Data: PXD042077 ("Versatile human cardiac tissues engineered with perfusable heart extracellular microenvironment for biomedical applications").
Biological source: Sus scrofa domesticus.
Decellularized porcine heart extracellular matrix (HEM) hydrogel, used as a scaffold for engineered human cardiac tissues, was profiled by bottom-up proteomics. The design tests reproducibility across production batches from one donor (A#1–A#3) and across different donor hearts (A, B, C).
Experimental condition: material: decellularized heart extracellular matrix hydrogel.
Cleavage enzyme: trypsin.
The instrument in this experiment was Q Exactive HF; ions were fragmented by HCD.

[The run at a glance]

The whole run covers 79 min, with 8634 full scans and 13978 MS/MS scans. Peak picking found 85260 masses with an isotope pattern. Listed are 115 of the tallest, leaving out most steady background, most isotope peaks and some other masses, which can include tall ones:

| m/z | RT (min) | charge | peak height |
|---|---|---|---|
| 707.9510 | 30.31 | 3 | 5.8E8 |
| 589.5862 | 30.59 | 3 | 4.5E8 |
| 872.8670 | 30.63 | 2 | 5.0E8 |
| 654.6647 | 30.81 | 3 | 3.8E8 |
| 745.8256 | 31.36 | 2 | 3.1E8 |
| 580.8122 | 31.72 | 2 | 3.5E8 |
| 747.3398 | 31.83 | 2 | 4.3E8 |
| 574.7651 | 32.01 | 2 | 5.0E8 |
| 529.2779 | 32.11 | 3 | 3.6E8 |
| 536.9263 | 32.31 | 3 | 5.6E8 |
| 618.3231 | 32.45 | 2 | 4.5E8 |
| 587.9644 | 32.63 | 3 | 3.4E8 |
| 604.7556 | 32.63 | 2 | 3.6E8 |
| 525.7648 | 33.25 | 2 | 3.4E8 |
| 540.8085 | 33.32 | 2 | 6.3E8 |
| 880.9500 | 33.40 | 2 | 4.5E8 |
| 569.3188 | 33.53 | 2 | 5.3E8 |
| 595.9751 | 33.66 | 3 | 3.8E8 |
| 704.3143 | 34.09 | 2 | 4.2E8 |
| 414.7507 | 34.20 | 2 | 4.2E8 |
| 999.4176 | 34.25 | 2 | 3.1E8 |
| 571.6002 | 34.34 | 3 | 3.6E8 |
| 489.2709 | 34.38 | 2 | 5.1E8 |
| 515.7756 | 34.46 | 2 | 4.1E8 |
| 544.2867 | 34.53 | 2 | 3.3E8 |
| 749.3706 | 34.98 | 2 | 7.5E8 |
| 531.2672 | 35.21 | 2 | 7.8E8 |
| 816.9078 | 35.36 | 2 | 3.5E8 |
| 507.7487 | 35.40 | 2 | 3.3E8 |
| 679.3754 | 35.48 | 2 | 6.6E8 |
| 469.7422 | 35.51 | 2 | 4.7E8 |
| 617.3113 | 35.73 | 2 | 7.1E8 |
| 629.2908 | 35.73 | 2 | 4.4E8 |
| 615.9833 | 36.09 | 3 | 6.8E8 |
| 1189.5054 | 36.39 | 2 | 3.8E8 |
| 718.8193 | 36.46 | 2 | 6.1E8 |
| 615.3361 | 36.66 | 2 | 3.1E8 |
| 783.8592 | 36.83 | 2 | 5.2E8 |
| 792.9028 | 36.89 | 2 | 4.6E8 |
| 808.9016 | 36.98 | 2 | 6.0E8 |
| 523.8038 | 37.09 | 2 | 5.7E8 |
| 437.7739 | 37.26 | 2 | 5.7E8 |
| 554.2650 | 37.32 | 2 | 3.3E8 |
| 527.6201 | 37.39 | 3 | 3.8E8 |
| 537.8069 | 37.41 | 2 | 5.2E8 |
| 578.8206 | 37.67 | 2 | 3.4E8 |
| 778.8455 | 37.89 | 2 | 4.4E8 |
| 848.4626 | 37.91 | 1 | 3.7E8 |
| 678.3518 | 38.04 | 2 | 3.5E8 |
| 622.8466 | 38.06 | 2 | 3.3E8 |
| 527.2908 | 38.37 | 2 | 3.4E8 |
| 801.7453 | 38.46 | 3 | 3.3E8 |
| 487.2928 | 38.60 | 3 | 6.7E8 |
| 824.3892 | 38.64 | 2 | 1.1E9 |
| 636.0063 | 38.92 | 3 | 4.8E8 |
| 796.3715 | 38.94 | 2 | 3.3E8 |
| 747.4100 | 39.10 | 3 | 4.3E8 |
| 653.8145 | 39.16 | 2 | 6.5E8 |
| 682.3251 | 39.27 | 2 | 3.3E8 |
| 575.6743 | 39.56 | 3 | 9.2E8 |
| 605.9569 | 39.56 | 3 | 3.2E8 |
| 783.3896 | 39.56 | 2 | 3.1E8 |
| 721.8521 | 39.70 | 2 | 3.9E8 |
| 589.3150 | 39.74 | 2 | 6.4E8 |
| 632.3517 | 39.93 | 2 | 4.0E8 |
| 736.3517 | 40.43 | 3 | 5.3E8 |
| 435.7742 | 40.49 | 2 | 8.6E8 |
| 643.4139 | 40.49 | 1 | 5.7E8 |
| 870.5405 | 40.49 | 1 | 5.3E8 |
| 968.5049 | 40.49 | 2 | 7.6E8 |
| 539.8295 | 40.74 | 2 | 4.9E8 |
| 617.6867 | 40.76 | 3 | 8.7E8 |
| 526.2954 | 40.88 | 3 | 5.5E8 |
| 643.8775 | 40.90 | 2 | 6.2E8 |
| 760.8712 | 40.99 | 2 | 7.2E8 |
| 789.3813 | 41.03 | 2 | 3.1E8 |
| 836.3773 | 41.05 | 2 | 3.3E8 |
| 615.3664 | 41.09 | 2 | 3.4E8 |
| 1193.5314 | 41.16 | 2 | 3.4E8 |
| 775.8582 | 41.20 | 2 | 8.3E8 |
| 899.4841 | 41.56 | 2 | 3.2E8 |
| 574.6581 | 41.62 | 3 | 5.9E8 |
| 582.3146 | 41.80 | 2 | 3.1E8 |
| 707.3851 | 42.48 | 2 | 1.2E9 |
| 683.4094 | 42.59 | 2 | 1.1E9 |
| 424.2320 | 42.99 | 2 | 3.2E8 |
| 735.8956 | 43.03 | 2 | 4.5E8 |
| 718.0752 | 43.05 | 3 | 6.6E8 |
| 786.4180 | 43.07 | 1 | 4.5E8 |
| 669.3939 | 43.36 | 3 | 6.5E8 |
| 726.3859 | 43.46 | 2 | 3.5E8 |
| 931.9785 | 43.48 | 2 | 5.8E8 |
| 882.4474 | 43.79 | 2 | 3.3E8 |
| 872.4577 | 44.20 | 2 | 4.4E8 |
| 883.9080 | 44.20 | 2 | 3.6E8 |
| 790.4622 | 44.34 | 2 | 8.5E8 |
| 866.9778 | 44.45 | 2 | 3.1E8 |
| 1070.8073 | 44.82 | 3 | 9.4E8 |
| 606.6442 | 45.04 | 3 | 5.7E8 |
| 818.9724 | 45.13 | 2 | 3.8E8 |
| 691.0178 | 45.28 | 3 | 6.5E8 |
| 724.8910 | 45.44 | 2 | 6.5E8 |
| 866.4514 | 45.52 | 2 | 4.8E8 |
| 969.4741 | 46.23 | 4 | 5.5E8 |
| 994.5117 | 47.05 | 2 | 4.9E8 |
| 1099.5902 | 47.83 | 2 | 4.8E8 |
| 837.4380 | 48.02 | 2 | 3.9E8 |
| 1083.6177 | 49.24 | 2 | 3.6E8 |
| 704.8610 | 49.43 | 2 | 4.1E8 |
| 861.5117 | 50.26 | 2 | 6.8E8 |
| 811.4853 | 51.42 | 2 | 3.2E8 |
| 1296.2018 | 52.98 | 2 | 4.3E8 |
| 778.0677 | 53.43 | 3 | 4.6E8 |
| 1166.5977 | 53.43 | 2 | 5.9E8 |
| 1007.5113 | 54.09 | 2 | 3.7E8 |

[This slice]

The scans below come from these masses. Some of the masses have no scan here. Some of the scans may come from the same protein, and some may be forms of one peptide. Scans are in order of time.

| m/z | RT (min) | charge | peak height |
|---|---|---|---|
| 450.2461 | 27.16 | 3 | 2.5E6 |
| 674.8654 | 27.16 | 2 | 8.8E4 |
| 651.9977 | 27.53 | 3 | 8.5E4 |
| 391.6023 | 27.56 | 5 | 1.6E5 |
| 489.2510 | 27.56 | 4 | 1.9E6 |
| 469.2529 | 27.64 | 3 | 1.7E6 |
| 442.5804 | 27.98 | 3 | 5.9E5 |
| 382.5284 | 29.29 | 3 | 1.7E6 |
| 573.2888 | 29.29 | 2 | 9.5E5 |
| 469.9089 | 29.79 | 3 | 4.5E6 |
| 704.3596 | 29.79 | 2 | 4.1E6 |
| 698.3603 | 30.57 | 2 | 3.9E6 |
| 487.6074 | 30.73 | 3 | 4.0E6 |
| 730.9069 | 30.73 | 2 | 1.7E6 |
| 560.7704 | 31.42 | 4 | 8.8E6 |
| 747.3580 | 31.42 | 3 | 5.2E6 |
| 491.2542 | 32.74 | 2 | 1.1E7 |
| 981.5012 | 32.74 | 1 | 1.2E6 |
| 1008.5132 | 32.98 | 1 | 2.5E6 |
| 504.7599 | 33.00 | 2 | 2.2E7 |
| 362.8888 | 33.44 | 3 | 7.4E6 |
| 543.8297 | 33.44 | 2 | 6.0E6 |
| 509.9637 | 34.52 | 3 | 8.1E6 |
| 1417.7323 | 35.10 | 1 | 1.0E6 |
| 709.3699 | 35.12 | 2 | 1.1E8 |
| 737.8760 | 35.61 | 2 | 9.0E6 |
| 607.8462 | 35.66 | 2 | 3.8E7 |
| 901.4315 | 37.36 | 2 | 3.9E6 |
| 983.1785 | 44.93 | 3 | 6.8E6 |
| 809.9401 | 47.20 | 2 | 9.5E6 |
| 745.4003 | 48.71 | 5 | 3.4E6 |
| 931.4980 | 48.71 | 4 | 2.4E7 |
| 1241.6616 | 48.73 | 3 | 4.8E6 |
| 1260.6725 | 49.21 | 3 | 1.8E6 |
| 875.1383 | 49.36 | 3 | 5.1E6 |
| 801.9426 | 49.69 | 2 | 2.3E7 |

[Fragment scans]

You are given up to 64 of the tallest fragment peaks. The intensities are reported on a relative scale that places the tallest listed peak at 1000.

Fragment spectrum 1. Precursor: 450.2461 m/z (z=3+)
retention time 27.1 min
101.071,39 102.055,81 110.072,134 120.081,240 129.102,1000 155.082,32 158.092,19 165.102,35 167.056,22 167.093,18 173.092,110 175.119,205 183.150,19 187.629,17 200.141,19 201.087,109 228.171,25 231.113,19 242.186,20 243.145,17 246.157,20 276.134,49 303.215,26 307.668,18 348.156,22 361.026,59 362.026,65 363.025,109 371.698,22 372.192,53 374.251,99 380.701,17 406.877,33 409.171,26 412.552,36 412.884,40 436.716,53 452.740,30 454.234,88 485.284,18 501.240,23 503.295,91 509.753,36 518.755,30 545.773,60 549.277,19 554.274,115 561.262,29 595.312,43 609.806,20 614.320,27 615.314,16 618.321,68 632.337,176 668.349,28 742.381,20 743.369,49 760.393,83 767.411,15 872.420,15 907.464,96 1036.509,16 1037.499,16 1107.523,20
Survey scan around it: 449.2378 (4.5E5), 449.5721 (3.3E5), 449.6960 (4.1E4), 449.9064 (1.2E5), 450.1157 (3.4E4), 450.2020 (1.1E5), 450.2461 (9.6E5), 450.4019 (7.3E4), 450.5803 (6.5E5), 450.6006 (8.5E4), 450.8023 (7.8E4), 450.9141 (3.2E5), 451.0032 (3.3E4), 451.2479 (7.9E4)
Best match: LKAEFQEEAKR
Est. probability: 99%
Explained peaks: immonium Q (101.07); immonium E (102.06); immonium F (120.08); y1-NH3 (158.09); int AE-CO (173.09); y1 (175.12); y3++ (187.63); int KA (200.14); int AE (201.09); b2 (242.19); y4-H2O++ (243.15); int FQ (276.13); y2 (303.22); y5-H2O++ (307.67); int AEF (348.16); y6-H2O++ (371.70); y6-NH3++ (372.19); y3 (374.25); y6++ (380.70); y10+++ (412.55); y10+++ isotope (412.88); y7++ (454.23); y4-H2O (485.28); y4 (503.30); y8-H2O++ (509.75); y8++ (518.76); y9++ (554.27); y10-NH3++ (609.81); y5-H2O (614.32); y5-NH3 (615.31); y10++ (618.32); y5 (632.34); y6-H2O (742.38); y6-NH3 (743.37); y6 (760.39); y7 (907.46); y8 (1036.51)

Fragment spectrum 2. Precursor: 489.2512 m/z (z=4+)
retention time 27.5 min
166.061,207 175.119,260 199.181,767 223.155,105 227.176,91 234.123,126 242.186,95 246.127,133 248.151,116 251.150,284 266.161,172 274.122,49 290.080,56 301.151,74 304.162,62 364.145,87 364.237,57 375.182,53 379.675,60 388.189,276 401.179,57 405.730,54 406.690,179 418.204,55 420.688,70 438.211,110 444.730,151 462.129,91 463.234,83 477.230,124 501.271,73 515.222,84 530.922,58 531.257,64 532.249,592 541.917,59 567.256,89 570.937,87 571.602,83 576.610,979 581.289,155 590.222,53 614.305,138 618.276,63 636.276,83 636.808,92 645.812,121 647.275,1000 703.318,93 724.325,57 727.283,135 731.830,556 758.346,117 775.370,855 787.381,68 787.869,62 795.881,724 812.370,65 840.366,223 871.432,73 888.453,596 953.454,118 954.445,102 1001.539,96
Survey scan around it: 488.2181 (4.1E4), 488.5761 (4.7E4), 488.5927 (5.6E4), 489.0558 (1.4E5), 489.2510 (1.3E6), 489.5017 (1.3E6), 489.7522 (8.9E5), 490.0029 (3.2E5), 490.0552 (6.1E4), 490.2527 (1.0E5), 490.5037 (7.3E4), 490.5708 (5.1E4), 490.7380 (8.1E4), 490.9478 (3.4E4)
Best match: IIHKGDEC[+57.0215]ILKDNNER
Est. probability: 99%
Explained peaks: y1 (175.12); a2 (199.18); int IH-CO (223.16); b2 (227.18); int LK (242.19); int C[+57.0215]I-CO (246.13); int IH (251.15); int HK (266.16); int C[+57.0215]I (274.12); int EC[+57.0215] (290.08); int KGD (301.15); y2 (304.16); b3 (364.24); y6-NH3++ (379.68); y6++ (388.19); y3-NH3 (401.18); y3 (418.20); int HKGD (438.21); y7++ (444.73); int GDEC[+57.0215] (462.13); b8++ (477.23); y8++ (501.27); y4-NH3 (515.22); y13+++ (530.92); y13+++ isotope (531.26); y4 (532.25); y14+++ (576.61); y9++ (581.29); y15+++ (614.31); y10-H2O++ (636.81); y10++ (645.81); y5 (647.28); y11++ (703.32); y12++ (731.83); y6-NH3 (758.35); y6 (775.37); y13++ (795.88); y7-NH3 (871.43); y7 (888.45); b8 (953.45); y8 (1001.54)

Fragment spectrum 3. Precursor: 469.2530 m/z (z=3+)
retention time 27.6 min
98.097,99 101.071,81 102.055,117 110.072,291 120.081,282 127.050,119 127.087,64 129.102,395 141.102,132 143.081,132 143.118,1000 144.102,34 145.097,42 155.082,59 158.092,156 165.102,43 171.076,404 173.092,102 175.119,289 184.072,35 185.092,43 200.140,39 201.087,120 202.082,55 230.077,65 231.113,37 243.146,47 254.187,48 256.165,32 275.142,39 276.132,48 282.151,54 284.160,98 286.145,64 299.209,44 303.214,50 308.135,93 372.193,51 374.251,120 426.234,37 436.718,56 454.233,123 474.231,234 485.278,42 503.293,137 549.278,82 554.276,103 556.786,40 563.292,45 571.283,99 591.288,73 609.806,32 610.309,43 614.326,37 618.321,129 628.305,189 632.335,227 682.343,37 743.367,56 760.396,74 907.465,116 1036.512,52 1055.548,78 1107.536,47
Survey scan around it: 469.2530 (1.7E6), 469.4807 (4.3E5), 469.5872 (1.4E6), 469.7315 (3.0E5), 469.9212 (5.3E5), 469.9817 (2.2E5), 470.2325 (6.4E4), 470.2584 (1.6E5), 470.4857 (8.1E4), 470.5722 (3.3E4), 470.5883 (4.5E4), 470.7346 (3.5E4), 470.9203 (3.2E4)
Compared with scan 1, this peptide measures about 57.02 Da heavier. Recurring here: scan 1's y4, y5, y6, y7, y7++, y8, y9++ and y10++. Moved by the same mass: scan 1's b2 to 299.21.
Best match: [+57.0215]-LKAEFQEEAKR
Est. probability: 85%
Alternatives: something else - 15%
Explained peaks: immonium Q (101.07); immonium E (102.06); immonium F (120.08); b2-H2O++ (141.10); a1 (143.12); y1-NH3 (158.09); int AE-CO (173.09); y1 (175.12); int KA (200.14); int AE (201.09); y4-H2O++ (243.15); b2 (299.21); y2 (303.21); y3 (374.25); y7++ (454.23); y4-H2O (485.28); y4 (503.29); y9++ (554.28); y10-NH3++ (609.81); y10-NH3++ isotope (610.31); y5-H2O (614.33); y10++ (618.32); y5 (632.34); y6-NH3 (743.37); y6 (760.40); y7 (907.47); y8 (1036.51); y9 (1107.54)

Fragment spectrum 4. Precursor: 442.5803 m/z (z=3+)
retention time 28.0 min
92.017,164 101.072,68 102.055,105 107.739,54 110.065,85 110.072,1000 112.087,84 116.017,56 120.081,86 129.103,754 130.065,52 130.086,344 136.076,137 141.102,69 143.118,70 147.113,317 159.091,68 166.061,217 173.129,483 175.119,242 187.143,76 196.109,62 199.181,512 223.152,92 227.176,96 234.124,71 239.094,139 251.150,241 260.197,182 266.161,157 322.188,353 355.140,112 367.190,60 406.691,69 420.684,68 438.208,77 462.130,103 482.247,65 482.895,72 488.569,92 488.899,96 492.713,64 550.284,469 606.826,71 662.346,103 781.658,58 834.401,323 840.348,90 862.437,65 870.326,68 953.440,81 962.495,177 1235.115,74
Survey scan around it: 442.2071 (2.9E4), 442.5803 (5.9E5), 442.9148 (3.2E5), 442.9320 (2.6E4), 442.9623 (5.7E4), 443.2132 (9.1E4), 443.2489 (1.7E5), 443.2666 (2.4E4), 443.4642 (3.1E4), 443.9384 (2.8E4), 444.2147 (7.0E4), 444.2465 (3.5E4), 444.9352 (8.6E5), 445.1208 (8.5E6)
Compared with scan 2, this peptide measures about 628.26 Da lighter. The peaks in common include that scan's b2 and b8. Shifted by that mass, divided by the ion's charge: that scan's y6 to 147.11 (y1 here), y7 to 260.20 (y2 here), y8++ to 187.14 (y3++ here), y14+++ to 367.19 (y9+++ here).
Best match: IIHKGDEC[+57.0215]ILK
Est. probability: 99%
Explained peaks: immonium E (102.06); immonium H (110.07); y1-H2O (129.10); y1-NH3 (130.09); y1 (147.11); y3++ (187.14); a2 (199.18); b2 (227.18); int IH (251.15); y2 (260.20); int HK (266.16); y9+++ (367.19); int HKGD (438.21); int GDEC[+57.0215] (462.13); y9++ (550.28); y10++ (606.83); y5 (662.35); y7 (834.40); b8 (953.44); y8 (962.50)

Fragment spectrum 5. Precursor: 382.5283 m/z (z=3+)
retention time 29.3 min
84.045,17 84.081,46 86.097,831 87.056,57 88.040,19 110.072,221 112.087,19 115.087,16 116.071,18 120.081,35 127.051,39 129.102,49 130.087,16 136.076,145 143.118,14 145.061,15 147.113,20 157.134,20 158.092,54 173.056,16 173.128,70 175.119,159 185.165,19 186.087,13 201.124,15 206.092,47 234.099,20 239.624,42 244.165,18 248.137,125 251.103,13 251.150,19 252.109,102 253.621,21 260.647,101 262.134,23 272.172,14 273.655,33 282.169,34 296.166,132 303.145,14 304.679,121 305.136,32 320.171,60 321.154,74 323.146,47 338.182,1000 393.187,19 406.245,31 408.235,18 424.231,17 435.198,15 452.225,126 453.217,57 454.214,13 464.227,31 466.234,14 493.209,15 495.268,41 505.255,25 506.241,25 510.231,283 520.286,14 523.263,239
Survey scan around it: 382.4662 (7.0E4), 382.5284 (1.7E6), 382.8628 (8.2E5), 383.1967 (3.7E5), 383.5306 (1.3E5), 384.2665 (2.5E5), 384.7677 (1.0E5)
Best match: SLHNAIGDYR
Est. probability: 99%
Explained peaks: immonium L/I (86.10); immonium N (87.06); immonium D (88.04); immonium H (110.07); immonium R-NH3 (112.09); immonium Y (136.08); int GD-CO (145.06); y1-NH3 (158.09); int GD (173.06); a2 (173.13); y1 (175.12); int NA (186.09); b2 (201.12); int LH (251.15); int HN (252.11); b5-NH3++ (253.62); b5++ (262.13); b3-H2O (320.17); y2-NH3 (321.15); int HNA (323.15); b3 (338.18); a4 (424.23); b4-NH3 (435.20); b4 (452.23); y8-H2O++ (464.23); y4-NH3 (493.21); a5 (495.27); b5-H2O (505.26); b5-NH3 (506.24); y4 (510.23); b5 (523.26)

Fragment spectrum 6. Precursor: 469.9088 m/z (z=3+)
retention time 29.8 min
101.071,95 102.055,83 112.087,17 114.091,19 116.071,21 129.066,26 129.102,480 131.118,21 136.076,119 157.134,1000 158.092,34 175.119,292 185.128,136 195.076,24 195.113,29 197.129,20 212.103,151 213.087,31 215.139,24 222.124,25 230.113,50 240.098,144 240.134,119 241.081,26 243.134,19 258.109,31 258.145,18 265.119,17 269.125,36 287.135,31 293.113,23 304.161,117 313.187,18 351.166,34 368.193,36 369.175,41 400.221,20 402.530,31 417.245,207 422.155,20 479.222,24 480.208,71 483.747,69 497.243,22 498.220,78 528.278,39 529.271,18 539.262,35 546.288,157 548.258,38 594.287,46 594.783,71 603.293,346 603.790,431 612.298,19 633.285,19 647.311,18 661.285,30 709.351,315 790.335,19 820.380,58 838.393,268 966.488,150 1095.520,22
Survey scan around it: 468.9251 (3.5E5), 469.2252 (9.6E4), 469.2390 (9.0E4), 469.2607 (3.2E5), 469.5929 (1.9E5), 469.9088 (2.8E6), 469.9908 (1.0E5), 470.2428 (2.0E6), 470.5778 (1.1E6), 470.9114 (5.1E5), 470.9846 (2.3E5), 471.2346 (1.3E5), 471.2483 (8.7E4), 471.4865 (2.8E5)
Best match: AIQEKEYEIER
Est. probability: 99%
Explained peaks: immonium Q (101.07); immonium E (102.06); immonium R-NH3 (112.09); immonium Y (136.08); a2 (157.13); y1-NH3 (158.09); y1 (175.12); b2 (185.13); int EI-CO (215.14); int QE-CO (230.11); int QE-H2O (240.10); int EK-H2O (240.13); int EI (243.13); int QE (258.11); int EK (258.15); int EY-CO (265.12); y2-NH3 (287.14); int EY (293.11); y2 (304.16); b3 (313.19); y3-NH3 (400.22); y3 (417.25); int EYE (422.16); y7++ (483.75); y4-H2O (528.28); y8-H2O++ (539.26); y4 (546.29); y9-H2O++ (603.29); y9-NH3++ (603.79); y9++ (612.30); y5 (709.35); y6-H2O (820.38); y6 (838.39); y7 (966.49)

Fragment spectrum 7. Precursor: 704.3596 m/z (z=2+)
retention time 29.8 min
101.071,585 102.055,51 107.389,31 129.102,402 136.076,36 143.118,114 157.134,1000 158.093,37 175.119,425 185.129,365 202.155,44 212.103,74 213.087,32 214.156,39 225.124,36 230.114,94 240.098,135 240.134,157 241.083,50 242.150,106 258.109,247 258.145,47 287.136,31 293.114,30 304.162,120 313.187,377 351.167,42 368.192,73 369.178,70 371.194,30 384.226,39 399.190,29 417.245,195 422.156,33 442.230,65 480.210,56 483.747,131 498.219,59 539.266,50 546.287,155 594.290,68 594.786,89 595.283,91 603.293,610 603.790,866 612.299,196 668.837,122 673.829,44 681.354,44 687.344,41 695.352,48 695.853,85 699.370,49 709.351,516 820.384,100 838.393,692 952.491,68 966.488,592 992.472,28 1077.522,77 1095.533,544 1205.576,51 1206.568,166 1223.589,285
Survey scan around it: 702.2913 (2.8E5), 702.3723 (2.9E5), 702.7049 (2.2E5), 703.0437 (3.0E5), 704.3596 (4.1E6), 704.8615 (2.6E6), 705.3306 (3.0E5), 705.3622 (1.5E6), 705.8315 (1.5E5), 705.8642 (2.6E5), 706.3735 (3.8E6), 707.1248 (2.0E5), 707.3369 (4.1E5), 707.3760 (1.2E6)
The same neutral mass as scan 6, in a different charge state and at about the same time. Shared peaks include scan 6's y2, y3, y4, y5, y6, y7, y7++ and y9++.
Best match: AIQEKEYEIER
Est. probability: 99%
Explained peaks: immonium Q (101.07); immonium E (102.06); immonium Y (136.08); a2 (157.13); y1-NH3 (158.09); y1 (175.12); b2 (185.13); int IQ-CO (214.16); int QE-CO (230.11); int QE-H2O (240.10); int EK-H2O (240.13); int IQ (242.15); int QE (258.11); int EK (258.15); y2-NH3 (287.14); int EY (293.11); y2 (304.16); b3 (313.19); int IQE (371.19); y3 (417.25); int EYE (422.16); b4 (442.23); y7++ (483.75); y8-H2O++ (539.27); y4 (546.29); y9-H2O++ (603.29); y9-NH3++ (603.79); y9++ (612.30); y10++ (668.84); b6-H2O (681.35); p-H2O++ (695.35); b6 (699.37); y5 (709.35); y6-H2O (820.38); y6 (838.39); y7 (966.49); y8-H2O (1077.52); y8 (1095.53); y9-H2O (1205.58); y9-NH3 (1206.57); y9 (1223.59)

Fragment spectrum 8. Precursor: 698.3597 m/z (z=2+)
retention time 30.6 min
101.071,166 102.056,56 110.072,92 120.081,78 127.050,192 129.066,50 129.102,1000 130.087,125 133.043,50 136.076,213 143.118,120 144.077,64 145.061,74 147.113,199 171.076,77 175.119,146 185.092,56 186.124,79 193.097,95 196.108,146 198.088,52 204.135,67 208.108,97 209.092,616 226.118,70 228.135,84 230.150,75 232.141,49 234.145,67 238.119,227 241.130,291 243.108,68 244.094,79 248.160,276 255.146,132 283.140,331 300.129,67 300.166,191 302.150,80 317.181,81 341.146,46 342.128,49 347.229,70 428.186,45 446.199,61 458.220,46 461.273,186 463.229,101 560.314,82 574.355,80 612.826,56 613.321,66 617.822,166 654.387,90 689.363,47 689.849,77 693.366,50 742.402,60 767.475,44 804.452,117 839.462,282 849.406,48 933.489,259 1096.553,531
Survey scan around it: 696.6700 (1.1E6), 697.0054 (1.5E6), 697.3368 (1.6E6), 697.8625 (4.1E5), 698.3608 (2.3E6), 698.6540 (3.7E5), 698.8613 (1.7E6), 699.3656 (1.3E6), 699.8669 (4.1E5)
Best match: [+57.0215]-NKYETEINVTK
Est. probability: 85%
Alternatives: something else - 15%
Explained peaks: immonium E (102.06); y1-H2O (129.10); y1-NH3 (130.09); immonium Y (136.08); a1 (144.08); y1 (147.11); y2-H2O (230.15); y2 (248.16); b2-NH3 (283.14); b2 (300.17); y3 (347.23); b3-NH3 (446.20); y4 (461.27); b3 (463.23); y5 (574.36); y10++ (612.83); p-NH3++ (689.85); y7 (804.45); y8 (933.49); y9 (1096.55)

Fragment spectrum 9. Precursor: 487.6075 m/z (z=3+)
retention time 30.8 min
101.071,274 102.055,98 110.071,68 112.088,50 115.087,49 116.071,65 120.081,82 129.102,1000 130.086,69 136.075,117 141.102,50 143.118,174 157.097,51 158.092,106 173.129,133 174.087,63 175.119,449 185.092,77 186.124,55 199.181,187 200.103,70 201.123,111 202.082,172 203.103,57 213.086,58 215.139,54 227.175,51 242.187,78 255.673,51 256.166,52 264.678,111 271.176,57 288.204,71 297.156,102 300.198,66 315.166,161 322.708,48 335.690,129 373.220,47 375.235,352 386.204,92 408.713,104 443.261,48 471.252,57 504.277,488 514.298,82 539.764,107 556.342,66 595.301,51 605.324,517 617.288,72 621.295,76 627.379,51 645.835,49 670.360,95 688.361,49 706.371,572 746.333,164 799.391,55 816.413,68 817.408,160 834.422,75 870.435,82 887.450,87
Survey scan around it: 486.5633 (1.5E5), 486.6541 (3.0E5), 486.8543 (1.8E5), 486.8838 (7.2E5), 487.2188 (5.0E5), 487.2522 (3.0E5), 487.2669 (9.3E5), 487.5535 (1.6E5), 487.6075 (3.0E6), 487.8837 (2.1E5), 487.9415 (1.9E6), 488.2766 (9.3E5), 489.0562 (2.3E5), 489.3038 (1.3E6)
Best match: LKNSLAQTTESLR
Est. probability: 98%
Explained peaks: immonium Q (101.07); immonium E (102.06); immonium R-NH3 (112.09); y1-NH3 (158.09); int SL-CO (173.13); int NS-CO (174.09); y1 (175.12); int TT-H2O (185.09); int AQ (200.10); int SL (201.12); int NS (202.08); int TT (203.10); b2 (242.19); y2-NH3 (271.18); y2 (288.20); int NSL-H2O (297.16); int NSL (315.17); y3 (375.24); int NSLA (386.20); y7-H2O++ (408.71); b4 (443.26); y4 (504.28); b5 (556.34); y5 (605.32); b6 (627.38); y6-H2O (688.36); y6 (706.37); y7-H2O (816.41); y7-NH3 (817.41); y7 (834.42); y8-H2O (887.45)

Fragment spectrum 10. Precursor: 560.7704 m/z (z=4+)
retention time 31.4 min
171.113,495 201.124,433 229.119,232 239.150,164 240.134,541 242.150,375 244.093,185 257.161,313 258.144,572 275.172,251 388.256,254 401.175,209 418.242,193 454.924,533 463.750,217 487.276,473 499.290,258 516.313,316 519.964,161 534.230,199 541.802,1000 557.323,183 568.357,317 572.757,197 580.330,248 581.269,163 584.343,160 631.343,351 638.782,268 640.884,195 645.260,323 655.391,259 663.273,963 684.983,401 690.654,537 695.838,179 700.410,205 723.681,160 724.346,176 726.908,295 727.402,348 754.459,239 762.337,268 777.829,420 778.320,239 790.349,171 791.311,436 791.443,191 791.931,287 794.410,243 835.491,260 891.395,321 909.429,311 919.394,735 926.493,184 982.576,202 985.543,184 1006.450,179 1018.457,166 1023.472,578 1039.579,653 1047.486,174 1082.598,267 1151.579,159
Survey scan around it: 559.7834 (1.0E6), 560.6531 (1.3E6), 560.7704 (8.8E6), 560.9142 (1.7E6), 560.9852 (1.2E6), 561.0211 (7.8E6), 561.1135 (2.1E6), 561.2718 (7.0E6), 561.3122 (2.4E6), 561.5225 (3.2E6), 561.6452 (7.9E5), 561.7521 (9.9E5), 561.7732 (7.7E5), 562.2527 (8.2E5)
Best match: AVEDRFDQQKNDYDQLQK
Est. probability: 99%
Explained peaks: b2 (171.11); y2-H2O (257.16); y2-NH3 (258.14); y2 (275.17); y3 (388.26); int EDR (401.18); y4-NH3 (499.29); y4 (516.31); int DRFD (534.23); y5 (631.34); y16+++ (690.65); y11-NH3++ (695.84); y17+++ (723.68); y6 (794.41); y7 (909.43); y8-NH3 (1006.45); y8 (1023.47); b17++ (1047.49); y9 (1151.58)

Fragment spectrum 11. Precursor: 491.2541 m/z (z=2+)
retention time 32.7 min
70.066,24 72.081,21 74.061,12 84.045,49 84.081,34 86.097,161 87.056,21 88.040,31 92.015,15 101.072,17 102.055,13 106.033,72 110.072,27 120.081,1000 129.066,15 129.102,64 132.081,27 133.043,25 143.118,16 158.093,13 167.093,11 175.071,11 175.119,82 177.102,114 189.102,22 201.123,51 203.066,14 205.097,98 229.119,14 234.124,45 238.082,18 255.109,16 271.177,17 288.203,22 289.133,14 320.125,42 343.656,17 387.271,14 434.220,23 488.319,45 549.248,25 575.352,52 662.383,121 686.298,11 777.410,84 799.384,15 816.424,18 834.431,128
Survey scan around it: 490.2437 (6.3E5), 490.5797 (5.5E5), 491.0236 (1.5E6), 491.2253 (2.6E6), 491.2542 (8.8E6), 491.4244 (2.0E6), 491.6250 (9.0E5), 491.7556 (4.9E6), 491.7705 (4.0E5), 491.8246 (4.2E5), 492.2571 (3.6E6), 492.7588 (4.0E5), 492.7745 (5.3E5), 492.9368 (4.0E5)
Best match: FGDSSTVLR
Est. probability: 99%
Explained peaks: immonium V (72.08); immonium T (74.06); immonium L/I (86.10); immonium D (88.04); immonium F (120.08); y1-NH3 (158.09); int SS (175.07); y1 (175.12); a2 (177.10); int TV (201.12); int DS (203.07); b2 (205.10); y2-NH3 (271.18); y2 (288.20); b3 (320.13); y3 (387.27); y4 (488.32); y5 (575.35); y6 (662.38); y7 (777.41); y8-H2O (816.42); y8 (834.43)

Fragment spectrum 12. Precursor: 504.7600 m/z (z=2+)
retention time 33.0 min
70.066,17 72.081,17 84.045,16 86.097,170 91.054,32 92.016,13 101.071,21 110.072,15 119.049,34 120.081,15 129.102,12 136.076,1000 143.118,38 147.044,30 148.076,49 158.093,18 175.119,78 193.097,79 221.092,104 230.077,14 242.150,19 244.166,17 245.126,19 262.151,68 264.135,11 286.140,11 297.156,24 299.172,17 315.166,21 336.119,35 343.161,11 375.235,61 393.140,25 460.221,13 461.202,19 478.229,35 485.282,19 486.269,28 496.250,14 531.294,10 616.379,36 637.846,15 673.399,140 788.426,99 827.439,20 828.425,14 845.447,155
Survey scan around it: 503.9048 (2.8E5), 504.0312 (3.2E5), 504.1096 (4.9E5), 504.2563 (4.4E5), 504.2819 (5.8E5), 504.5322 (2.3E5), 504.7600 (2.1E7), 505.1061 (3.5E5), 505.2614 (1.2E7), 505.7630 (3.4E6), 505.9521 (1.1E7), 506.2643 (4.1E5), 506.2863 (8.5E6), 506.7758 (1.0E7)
Best match: YGDGIQLSR
Est. probability: 99%
Explained peaks: immonium Q-NH3 (84.05); immonium L/I (86.10); immonium Q (101.07); immonium Y (136.08); y1-NH3 (158.09); y1 (175.12); a2 (193.10); b2 (221.09); int GDG (230.08); int IQ (242.15); y2-NH3 (245.13); y2 (262.15); int DGI (286.14); int GIQ (299.17); b3 (336.12); int GDGI (343.16); y3 (375.24); b4 (393.14); y4-H2O (485.28); y4-NH3 (486.27); p-NH3++ (496.25); y5 (616.38); y6 (673.40); y7 (788.43); y8-H2O (827.44); y8-NH3 (828.43); y8 (845.45)

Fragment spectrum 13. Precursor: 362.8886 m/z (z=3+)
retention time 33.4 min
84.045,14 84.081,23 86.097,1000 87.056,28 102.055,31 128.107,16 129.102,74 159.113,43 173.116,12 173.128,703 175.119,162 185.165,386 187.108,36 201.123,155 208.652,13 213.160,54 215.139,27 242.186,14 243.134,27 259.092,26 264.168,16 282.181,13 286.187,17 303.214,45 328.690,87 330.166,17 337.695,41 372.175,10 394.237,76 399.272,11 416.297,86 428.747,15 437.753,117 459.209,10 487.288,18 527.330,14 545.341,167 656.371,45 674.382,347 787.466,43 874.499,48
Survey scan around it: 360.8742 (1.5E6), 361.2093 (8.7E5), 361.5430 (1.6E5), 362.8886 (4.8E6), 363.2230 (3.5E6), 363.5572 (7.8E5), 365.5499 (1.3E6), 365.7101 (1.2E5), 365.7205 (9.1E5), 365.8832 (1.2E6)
Best match: LVSLEELKR
Est. probability: 99%
Explained peaks: immonium E-H2O (84.05); immonium K-NH3 (84.08); immonium L/I (86.10); immonium E (102.06); int VS-CO (159.11); int SL-CO (173.13); y1 (175.12); a2 (185.17); int VS (187.11); int SL (201.12); y3++ (208.65); b2 (213.16); int LE-CO (215.14); int LK (242.19); int LE (243.13); int EE (259.09); y4-H2O++ (264.17); b3-H2O (282.18); y2-NH3 (286.19); y2 (303.21); y5-H2O++ (328.69); int SLE (330.17); y5++ (337.70); int LEE (372.18); y6++ (394.24); y3-NH3 (399.27); y3 (416.30); y7-H2O++ (428.75); y7++ (437.75); int SLEE (459.21); y8++ (487.29); y4-H2O (527.33); y4 (545.34); y5-H2O (656.37); y5 (674.38); y6 (787.47); y7 (874.50)

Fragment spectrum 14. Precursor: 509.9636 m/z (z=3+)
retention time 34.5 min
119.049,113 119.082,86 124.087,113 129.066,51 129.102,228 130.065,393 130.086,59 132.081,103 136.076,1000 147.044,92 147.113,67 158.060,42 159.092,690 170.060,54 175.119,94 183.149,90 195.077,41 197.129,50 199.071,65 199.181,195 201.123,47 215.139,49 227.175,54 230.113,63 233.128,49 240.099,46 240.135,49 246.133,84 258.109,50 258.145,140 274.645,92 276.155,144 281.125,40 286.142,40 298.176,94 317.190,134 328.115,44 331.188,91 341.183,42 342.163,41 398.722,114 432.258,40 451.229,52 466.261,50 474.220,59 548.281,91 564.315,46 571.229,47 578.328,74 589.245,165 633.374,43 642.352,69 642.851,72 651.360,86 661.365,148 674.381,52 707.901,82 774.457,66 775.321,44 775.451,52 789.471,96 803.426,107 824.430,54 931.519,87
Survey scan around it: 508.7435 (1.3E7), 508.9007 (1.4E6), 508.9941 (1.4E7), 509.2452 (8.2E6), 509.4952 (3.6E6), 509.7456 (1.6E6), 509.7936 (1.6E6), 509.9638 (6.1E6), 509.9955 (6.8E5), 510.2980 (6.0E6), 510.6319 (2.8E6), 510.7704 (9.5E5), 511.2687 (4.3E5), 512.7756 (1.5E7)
Best match: LLEQIKELEKER
Est. probability: 99%
Explained peaks: y1 (175.12); a2 (199.18); b2 (227.18); y3 (432.26); y7++ (466.26); y9-NH3++ (578.33); y10-H2O++ (642.35); y10-NH3++ (642.85); y10++ (651.36); y5 (674.38); y11++ (707.90); y6 (803.43); y7 (931.52)

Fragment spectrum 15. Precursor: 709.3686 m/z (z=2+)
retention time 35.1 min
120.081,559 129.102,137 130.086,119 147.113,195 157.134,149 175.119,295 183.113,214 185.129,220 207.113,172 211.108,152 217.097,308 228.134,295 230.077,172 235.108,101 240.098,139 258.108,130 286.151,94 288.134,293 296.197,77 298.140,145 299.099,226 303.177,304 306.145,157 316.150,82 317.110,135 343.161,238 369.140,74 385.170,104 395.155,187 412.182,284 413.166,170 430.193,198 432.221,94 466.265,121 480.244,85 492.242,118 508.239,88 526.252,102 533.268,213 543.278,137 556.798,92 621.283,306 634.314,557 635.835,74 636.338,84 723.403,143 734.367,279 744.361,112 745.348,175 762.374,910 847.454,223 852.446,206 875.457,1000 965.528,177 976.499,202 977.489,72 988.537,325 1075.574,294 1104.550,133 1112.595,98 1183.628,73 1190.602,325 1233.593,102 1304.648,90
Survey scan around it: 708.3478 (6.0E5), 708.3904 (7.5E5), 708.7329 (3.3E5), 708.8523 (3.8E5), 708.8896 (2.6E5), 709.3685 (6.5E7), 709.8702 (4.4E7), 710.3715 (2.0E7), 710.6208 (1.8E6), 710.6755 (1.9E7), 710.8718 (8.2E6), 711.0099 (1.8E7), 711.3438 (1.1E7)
Best match: LNDSLLQTTEQR
Est. probability: 99%
Explained peaks: y1 (175.12); b2-NH3 (211.11); b2 (228.13); int ND (230.08); int EQ-H2O (240.10); int EQ (258.11); y2-NH3 (286.15); int DSL-H2O (298.14); int NDS-H2O (299.10); y2 (303.18); int DSL (316.15); int NDS (317.11); b3 (343.16); b4-H2O (412.18); b4-NH3 (413.17); b4 (430.19); y3 (432.22); b5-NH3 (526.25); y4 (533.27); b5 (543.28); y5 (634.31); y6-H2O (744.36); y6-NH3 (745.35); y6 (762.37); y7 (875.46); y8 (988.54); y9 (1075.57); y10 (1190.60); y11 (1304.65)

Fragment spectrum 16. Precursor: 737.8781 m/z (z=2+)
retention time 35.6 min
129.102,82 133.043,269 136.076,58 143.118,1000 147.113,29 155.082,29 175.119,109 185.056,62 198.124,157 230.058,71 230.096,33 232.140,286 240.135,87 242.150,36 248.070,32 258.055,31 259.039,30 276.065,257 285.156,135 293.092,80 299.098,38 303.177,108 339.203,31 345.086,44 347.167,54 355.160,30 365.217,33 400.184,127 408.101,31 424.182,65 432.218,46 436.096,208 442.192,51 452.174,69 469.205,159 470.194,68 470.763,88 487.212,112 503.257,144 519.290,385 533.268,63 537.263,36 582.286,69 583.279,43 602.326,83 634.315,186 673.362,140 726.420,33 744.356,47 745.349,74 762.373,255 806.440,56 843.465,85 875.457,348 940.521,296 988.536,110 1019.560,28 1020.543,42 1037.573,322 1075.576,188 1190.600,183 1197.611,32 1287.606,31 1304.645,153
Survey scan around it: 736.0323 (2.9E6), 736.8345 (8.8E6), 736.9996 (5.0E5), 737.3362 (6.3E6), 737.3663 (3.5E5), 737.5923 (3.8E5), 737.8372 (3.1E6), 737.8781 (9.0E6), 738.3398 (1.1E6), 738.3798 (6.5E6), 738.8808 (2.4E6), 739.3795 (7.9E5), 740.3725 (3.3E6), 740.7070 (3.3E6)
Compared with scan 15, the neutral mass is about 57.02 Da heavier. Recurring here: that scan's y4, y5, y6, y7, y8, y9, y10 and y11. Shifted by that mass: scan 15's b2 to 285.16, b3 to 400.18, b4 to 487.21.
Best match: [+57.0215]-LNDSLLQTTEQR
Est. probability: 85%
Alternatives: something else - 15%
Explained peaks: a1 (143.12); y1 (175.12); int LQ (242.15); b2 (285.16); y2 (303.18); b3 (400.18); y3 (432.22); b4-H2O (469.21); b4 (487.21); y4 (533.27); b5-H2O (582.29); y5 (634.32); y6-H2O (744.36); y6-NH3 (745.35); y6 (762.37); y7 (875.46); y8 (988.54); y9 (1075.58); y10 (1190.60); y11-NH3 (1287.61); y11 (1304.65)

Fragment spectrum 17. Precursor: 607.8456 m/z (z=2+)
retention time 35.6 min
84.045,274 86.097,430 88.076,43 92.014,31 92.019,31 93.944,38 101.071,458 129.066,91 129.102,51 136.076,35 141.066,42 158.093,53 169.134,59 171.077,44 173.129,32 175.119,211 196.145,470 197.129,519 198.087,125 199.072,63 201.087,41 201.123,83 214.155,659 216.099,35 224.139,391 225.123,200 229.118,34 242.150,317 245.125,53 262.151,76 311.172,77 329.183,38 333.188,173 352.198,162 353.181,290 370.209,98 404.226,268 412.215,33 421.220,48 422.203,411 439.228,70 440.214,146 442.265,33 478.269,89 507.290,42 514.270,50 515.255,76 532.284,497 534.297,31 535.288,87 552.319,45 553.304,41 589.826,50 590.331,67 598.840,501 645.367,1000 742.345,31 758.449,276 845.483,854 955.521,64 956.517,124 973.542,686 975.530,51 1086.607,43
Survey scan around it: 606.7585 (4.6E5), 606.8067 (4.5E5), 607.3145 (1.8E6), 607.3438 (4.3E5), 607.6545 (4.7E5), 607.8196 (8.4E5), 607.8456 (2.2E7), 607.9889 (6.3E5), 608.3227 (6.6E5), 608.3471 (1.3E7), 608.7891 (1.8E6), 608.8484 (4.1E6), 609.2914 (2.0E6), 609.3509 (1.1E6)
Best match: QLQSIIQAASR
Est. probability: 99%
Explained peaks: immonium Q-NH3 (84.05); immonium L/I (86.10); a1 (101.07); y1-NH3 (158.09); int SI-CO (173.13); y1 (175.12); int QS-H2O (198.09); int SI (201.12); a2 (214.16); int QS (216.10); b2-H2O (224.14); b2-NH3 (225.12); b2 (242.15); y2-NH3 (245.13); y2 (262.15); int LQS-H2O (311.17); int LQS (329.18); y3 (333.19); b3-H2O (352.20); b3-NH3 (353.18); b3 (370.21); y4 (404.23); b4-H2O (439.23); b4-NH3 (440.21); int LQSI (442.27); y9-H2O++ (478.27); y5-H2O (514.27); y5-NH3 (515.26); y5 (532.28); b5-H2O (552.32); p-H2O++ (598.84); y6 (645.37); y7 (758.45); y8 (845.48); y9-NH3 (956.52); y9 (973.54)

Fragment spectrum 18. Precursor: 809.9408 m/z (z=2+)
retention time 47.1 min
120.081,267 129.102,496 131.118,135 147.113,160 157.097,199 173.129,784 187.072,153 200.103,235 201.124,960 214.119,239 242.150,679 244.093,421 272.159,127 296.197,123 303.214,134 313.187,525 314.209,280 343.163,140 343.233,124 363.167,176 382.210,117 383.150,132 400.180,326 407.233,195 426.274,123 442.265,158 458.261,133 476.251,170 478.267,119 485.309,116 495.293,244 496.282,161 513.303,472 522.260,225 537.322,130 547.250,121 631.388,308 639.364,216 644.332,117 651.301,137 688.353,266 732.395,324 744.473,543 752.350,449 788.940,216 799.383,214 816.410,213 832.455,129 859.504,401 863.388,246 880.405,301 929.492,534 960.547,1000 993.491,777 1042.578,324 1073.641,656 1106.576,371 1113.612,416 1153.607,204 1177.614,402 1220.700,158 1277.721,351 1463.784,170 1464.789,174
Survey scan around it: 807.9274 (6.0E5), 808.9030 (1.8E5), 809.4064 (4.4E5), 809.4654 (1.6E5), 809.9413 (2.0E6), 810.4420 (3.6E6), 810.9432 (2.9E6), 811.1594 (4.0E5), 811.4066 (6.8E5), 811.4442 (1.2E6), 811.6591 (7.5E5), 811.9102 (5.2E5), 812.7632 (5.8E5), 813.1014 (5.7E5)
Best match: SLLQAILQTEDM[+15.9949]LK
Est. probability: 99%
Explained peaks: y1-H2O (129.10); y1 (147.11); a2 (173.13); b2 (201.12); b3-H2O (296.20); int LQA (313.19); b3 (314.21); y3-CH4SO (343.23); y3 (407.23); int LLQA (426.27); b4 (442.27); y4-CH4SO (458.26); a5 (485.31); b5-H2O (495.29); b5-NH3 (496.28); b5 (513.30); y4 (522.26); y11-H2O++ (644.33); y5 (651.30); y6-CH4SO (688.35); y6 (752.35); y7-CH4SO (816.41); y7-NH3 (863.39); y7 (880.41); y8-CH4SO (929.49); y8 (993.49); y9-CH4SO (1042.58); y9 (1106.58); y10-CH4SO (1113.61); y10 (1177.61)

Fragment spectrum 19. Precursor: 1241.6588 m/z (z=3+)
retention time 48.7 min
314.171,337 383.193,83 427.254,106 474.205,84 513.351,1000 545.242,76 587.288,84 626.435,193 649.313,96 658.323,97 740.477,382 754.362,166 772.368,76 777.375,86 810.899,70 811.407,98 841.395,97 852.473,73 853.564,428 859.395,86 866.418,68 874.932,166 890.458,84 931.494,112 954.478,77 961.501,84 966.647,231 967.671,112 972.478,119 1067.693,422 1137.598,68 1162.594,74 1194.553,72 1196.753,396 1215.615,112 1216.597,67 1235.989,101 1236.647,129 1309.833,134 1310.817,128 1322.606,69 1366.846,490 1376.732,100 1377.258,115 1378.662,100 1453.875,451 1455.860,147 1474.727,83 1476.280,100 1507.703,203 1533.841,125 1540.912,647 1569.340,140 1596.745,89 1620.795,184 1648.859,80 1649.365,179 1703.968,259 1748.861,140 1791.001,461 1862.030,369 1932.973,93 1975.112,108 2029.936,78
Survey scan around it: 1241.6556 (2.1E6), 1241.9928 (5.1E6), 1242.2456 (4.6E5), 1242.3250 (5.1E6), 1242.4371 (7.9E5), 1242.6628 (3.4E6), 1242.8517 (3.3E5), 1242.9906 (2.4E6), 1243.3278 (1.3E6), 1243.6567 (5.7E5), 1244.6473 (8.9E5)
Best match: IAELC[+57.0215]ANSIKDYELQLASYSSGLETLLNIPIKR
Est. probability: 99%
Explained peaks: b3 (314.17); b4 (427.25); int AELC[+57.0215] (474.21); y4 (513.35); b5 (587.29); y5 (626.44); b6 (658.32); y6 (740.48); b13++ (754.36); b7 (772.37); b14++ (810.90); b14++ isotope (811.41); b8-H2O (841.40); y7 (853.56); b8 (859.40); b15-NH3++ (866.42); b15++ (874.93); b9-H2O (954.48); y8 (966.65); b9 (972.48); y9 (1067.69); y10 (1196.75); b11 (1215.62); p-NH3+++ (1235.99); y11 (1309.83); y12 (1366.85); b12 (1378.66); y13 (1453.88); b13 (1507.70); y14 (1540.91); b14 (1620.80); y29++ (1648.86); y29++ isotope (1649.37); y15 (1703.97); b15 (1748.86); y16 (1791.00); y17 (1862.03); b17 (1932.97); y18 (1975.11)

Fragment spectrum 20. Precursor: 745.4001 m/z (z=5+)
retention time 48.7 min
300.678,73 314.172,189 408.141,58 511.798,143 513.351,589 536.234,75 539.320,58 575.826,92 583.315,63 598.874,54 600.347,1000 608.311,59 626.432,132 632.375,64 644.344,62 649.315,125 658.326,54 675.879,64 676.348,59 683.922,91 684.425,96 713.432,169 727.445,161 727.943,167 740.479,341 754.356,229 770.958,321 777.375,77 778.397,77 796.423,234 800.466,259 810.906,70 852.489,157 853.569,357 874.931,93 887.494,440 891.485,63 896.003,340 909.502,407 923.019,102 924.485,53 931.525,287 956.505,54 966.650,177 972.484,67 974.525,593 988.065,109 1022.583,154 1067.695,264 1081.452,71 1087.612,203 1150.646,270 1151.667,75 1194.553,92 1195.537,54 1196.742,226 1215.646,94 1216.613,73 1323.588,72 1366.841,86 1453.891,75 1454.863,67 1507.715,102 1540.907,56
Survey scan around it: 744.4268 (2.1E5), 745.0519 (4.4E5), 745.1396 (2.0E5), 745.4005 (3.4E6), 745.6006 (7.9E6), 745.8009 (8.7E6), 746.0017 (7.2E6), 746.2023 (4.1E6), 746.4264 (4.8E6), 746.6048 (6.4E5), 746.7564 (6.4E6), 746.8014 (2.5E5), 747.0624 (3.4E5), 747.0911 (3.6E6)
Same neutral mass as scan 19, in a different charge state and at about the same time. Recurring here: that scan's y6, y7, y8, y9, y10, y12, y13 and y14.
Best match: IAELC[+57.0215]ANSIKDYELQLASYSSGLETLLNIPIKR
Est. probability: 99%
Explained peaks: b3 (314.17); int DYE (408.14); y4 (513.35); int KDYE (536.23); y10++ (598.87); b11++ (608.31); y5 (626.43); b6 (658.33); y12++ (683.92); y12++ isotope (684.43); y13++ (727.45); y13++ isotope (727.94); y6 (740.48); b13++ (754.36); y14++ (770.96); b14++ (810.91); y15++ (852.49); y7 (853.57); b15++ (874.93); y16-NH3++ (887.49); y16++ (896.00); y17-NH3++ (923.02); y17++ (931.53); y8 (966.65); b9 (972.48); y18++ (988.07); y9 (1067.70); y10 (1196.74); y12 (1366.84); y13 (1453.89); b13 (1507.72); y14 (1540.91)

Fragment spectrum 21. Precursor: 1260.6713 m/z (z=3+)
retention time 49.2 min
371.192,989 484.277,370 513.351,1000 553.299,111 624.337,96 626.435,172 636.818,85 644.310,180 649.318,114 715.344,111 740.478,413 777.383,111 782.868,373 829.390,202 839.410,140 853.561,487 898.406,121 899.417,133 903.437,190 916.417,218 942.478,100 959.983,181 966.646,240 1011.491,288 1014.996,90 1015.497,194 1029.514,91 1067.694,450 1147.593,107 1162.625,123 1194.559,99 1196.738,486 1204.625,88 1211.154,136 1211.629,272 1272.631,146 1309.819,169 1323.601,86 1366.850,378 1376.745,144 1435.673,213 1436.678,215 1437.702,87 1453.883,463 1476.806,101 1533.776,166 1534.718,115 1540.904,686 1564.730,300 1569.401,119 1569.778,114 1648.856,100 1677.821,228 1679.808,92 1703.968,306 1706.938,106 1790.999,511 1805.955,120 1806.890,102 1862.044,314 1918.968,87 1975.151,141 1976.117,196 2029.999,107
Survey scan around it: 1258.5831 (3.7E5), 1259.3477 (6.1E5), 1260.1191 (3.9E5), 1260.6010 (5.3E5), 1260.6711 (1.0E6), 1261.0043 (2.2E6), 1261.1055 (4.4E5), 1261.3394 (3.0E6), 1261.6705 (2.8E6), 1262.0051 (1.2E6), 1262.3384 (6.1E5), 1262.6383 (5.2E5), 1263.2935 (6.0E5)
Relative to scan 20, the neutral mass is about 57.03 Da heavier. The peaks in common include that scan's y6, y7, y8, y9, y10, y12, y13 and y14. Shifted by that mass, divided by the ion's charge: that scan's b3 to 371.19, b6 to 715.34, b11++ to 636.82, b13 to 1564.73, b13++ to 782.87.
Best match: [+57.0215]-IAELC[+57.0215]ANSIKDYELQLASYSSGLETLLNIPIKR
Est. probability: 55%
Alternatives: IAE[+57.0215]LC[+57.0215]ANSIKDYELQLASYSSGLETLLNIPIKR - 5%; something else - 40%
Explained peaks, taking the likeliest candidate: b3 (371.19); b4 (484.28); y4 (513.35); y5 (626.44); b11++ (636.82); b5 (644.31); b6 (715.34); y6 (740.48); b13++ (782.87); b7 (829.39); b14++ (839.41); y7 (853.56); b8-H2O (898.41); b15++ (903.44); b8 (916.42); b16++ (959.98); y8 (966.65); b9-H2O (1011.49); y9 (1067.69); y10 (1196.74); b11 (1272.63); y11 (1309.82); y12 (1366.85); y13 (1453.88); y14 (1540.90); b13 (1564.73); y29++ (1648.86); b14 (1677.82); y15 (1703.97); y16 (1791.00); y17 (1862.04); b16 (1918.97)

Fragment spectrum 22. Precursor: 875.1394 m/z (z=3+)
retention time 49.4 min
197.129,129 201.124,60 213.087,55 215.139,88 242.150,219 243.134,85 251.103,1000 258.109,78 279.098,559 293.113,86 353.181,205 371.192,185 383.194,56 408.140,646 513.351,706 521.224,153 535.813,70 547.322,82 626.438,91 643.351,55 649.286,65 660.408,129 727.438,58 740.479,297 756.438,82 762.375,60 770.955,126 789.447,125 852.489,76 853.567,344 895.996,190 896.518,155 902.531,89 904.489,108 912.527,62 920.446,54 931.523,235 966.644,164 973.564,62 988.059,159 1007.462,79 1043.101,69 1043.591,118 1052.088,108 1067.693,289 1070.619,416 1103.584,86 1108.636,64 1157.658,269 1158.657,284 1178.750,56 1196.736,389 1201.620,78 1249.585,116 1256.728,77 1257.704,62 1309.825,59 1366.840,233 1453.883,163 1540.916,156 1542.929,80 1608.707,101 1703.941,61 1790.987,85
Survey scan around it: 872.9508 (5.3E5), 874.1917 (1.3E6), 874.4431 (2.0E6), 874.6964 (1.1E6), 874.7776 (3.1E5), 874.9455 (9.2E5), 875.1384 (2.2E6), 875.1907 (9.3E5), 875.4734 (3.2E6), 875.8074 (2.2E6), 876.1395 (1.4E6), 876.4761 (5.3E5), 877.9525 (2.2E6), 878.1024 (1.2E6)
Relative to scan 19, this peptide measures about 1099.56 Da lighter. The peaks in common include that scan's y9, y10, y11, y12, y13, y14, y15 and y16. Moved by the same mass: that scan's b12 to 279.10 (b2 here), b13 to 408.14 (b3 here), b14 to 521.22 (b4 here).
Best match: DYELQLASYSSGLETLLNIPIKR
Est. probability: 99%
Explained peaks: int TL-H2O (197.13); int TL (215.14); int LQ (242.15); int EL (243.13); a2 (251.10); b2 (279.10); int YE (293.11); int ELQ-H2O (353.18); int ELQ (371.19); b3 (408.14); y4 (513.35); b4 (521.22); y5 (626.44); b5 (649.29); y13++ (727.44); y6 (740.48); b6 (762.38); y14++ (770.96); y15++ (852.49); y7 (853.57); y16++ (896.00); b8 (920.45); y17++ (931.52); y8 (966.64); y18++ (988.06); y19-H2O++ (1043.10); y19-NH3++ (1043.59); y19++ (1052.09); y9 (1067.69); y20++ (1108.64); y10 (1196.74); y11 (1309.83); y12 (1366.84); y13 (1453.88); y14 (1540.92); y15 (1703.94); y16 (1790.99)

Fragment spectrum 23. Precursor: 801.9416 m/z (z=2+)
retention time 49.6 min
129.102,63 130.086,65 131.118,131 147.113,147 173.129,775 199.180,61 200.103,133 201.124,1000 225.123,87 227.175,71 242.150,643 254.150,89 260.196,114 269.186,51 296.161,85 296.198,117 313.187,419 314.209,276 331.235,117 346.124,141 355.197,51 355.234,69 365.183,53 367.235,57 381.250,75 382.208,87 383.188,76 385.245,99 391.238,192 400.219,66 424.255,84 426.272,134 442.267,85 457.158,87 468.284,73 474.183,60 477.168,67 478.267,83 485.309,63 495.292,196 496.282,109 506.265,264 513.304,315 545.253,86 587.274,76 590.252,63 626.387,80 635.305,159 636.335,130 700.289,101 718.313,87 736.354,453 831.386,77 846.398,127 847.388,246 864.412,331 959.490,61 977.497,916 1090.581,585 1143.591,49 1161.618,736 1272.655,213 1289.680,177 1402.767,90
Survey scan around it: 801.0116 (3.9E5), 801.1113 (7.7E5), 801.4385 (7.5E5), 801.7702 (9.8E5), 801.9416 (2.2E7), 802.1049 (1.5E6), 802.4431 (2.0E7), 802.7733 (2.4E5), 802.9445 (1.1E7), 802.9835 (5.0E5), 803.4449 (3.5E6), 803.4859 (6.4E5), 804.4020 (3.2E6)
Relative to scan 18, the neutral mass is about 16.00 Da lighter. Shared peaks include scan 18's b2, b3, b4, b5 and y1. Moved by the same mass: that scan's y3 to 391.24, y4 to 506.27, y5 to 635.31, y6 to 736.35, y7 to 864.41.
Best match: SLLQAILQTEDMLK
Est. probability: 99%
Explained peaks: y1-H2O (129.10); y1-NH3 (130.09); y1 (147.11); a2 (173.13); int LL-CO (199.18); int QA (200.10); b2 (201.12); int LL (227.18); int LQ (242.15); y2 (260.20); b3-H2O (296.20); int LQA (313.19); b3 (314.21); int TED (346.12); int LLQ (355.23); y3 (391.24); b4-H2O (424.26); int LLQA (426.27); b4 (442.27); int QTED (474.18); int TEDM (477.17); a5 (485.31); b5-H2O (495.29); b5-NH3 (496.28); y4 (506.27); b5 (513.30); b6 (626.39); y5 (635.31); y11-H2O++ (636.34); y6 (736.35); y7-H2O (846.40); y7-NH3 (847.39); y7 (864.41); y8-H2O (959.49); y8 (977.50); y9 (1090.58); y10 (1161.62); y11-NH3 (1272.66); y11 (1289.68); y12 (1402.77)

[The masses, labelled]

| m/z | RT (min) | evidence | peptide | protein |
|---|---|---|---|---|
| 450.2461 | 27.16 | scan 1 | LKAEFQEEAKR | DSP |
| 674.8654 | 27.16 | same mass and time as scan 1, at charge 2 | LKAEFQEEAKR | DSP |
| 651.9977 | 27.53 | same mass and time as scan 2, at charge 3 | IIHKGDEC[+57.0215]ILKDNNER | DSP |
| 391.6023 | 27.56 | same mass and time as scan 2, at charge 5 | IIHKGDEC[+57.0215]ILKDNNER | DSP |
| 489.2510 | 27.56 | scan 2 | IIHKGDEC[+57.0215]ILKDNNER | DSP |
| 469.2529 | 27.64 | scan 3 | [+57.0215]-LKAEFQEEAKR | DSP |
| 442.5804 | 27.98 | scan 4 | IIHKGDEC[+57.0215]ILK | DSP |
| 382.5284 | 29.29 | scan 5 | SLHNAIGDYR | DSP |
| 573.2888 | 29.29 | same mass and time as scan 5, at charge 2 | SLHNAIGDYR | DSP |
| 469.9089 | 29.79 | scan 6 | AIQEKEYEIER | DSP |
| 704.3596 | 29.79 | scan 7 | AIQEKEYEIER | DSP |
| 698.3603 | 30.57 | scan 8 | [+57.0215]-NKYETEINVTK | DSP |
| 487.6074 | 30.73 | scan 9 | LKNSLAQTTESLR | DSP |
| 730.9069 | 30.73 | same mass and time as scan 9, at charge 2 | LKNSLAQTTESLR | DSP |
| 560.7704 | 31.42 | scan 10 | AVEDRFDQQKNDYDQLQK | DSP |
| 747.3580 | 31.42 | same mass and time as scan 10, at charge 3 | AVEDRFDQQKNDYDQLQK | DSP |
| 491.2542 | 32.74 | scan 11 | FGDSSTVLR | DSP |
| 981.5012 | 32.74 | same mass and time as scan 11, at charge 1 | FGDSSTVLR | DSP |
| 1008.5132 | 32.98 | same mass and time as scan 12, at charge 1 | YGDGIQLSR | DSP |
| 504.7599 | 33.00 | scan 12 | YGDGIQLSR | DSP |
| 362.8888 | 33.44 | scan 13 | LVSLEELKR | DSP |
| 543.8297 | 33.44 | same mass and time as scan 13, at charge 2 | LVSLEELKR | DSP |
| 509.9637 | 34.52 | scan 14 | LLEQIKELEKER | DSP |
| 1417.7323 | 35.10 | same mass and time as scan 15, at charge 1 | LNDSLLQTTEQR | DSP |
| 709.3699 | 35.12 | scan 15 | LNDSLLQTTEQR | DSP |
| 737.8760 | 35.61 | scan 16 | [+57.0215]-LNDSLLQTTEQR | DSP |
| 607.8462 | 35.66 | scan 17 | QLQSIIQAASR | DSP |
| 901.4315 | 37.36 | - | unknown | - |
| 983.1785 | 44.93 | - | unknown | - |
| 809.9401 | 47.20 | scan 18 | SLLQAILQTEDM[+15.9949]LK | DSP |
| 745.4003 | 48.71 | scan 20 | IAELC[+57.0215]ANSIKDYELQLASYSSGLETLLNIPIKR | DSP |
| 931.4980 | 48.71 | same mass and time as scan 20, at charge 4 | IAELC[+57.0215]ANSIKDYELQLASYSSGLETLLNIPIKR | DSP |
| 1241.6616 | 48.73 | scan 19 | IAELC[+57.0215]ANSIKDYELQLASYSSGLETLLNIPIKR | DSP |
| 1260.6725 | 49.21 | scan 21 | [+57.0215]-IAELC[+57.0215]ANSIKDYELQLASYSSGLETLLNIPIKR (uncertain) | DSP, if the peptide is right |
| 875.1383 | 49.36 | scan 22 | DYELQLASYSSGLETLLNIPIKR | DSP |
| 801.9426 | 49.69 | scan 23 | SLLQAILQTEDMLK | DSP |

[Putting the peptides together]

- Scans 1, 2, 3, 4, 5, 6, 7, 8, 9, 10, 11, 12, 13, 14, 15, 16, 17, 18, 19, 20, 22 and 23: 17 peptides of Desmoplakin (DSP, A0A8D1A3U5). These scans cover residues 104-112, 232-241, 280-290, 423-434, 484-499, 781-794, 926-934, 959-991, 1085-1093, 1136-1153, 1172-1182, 1217-1227, 1265-1276, 1339-1349 and 1421-1433 of its 2883 residues. Scan 21 may belong here too.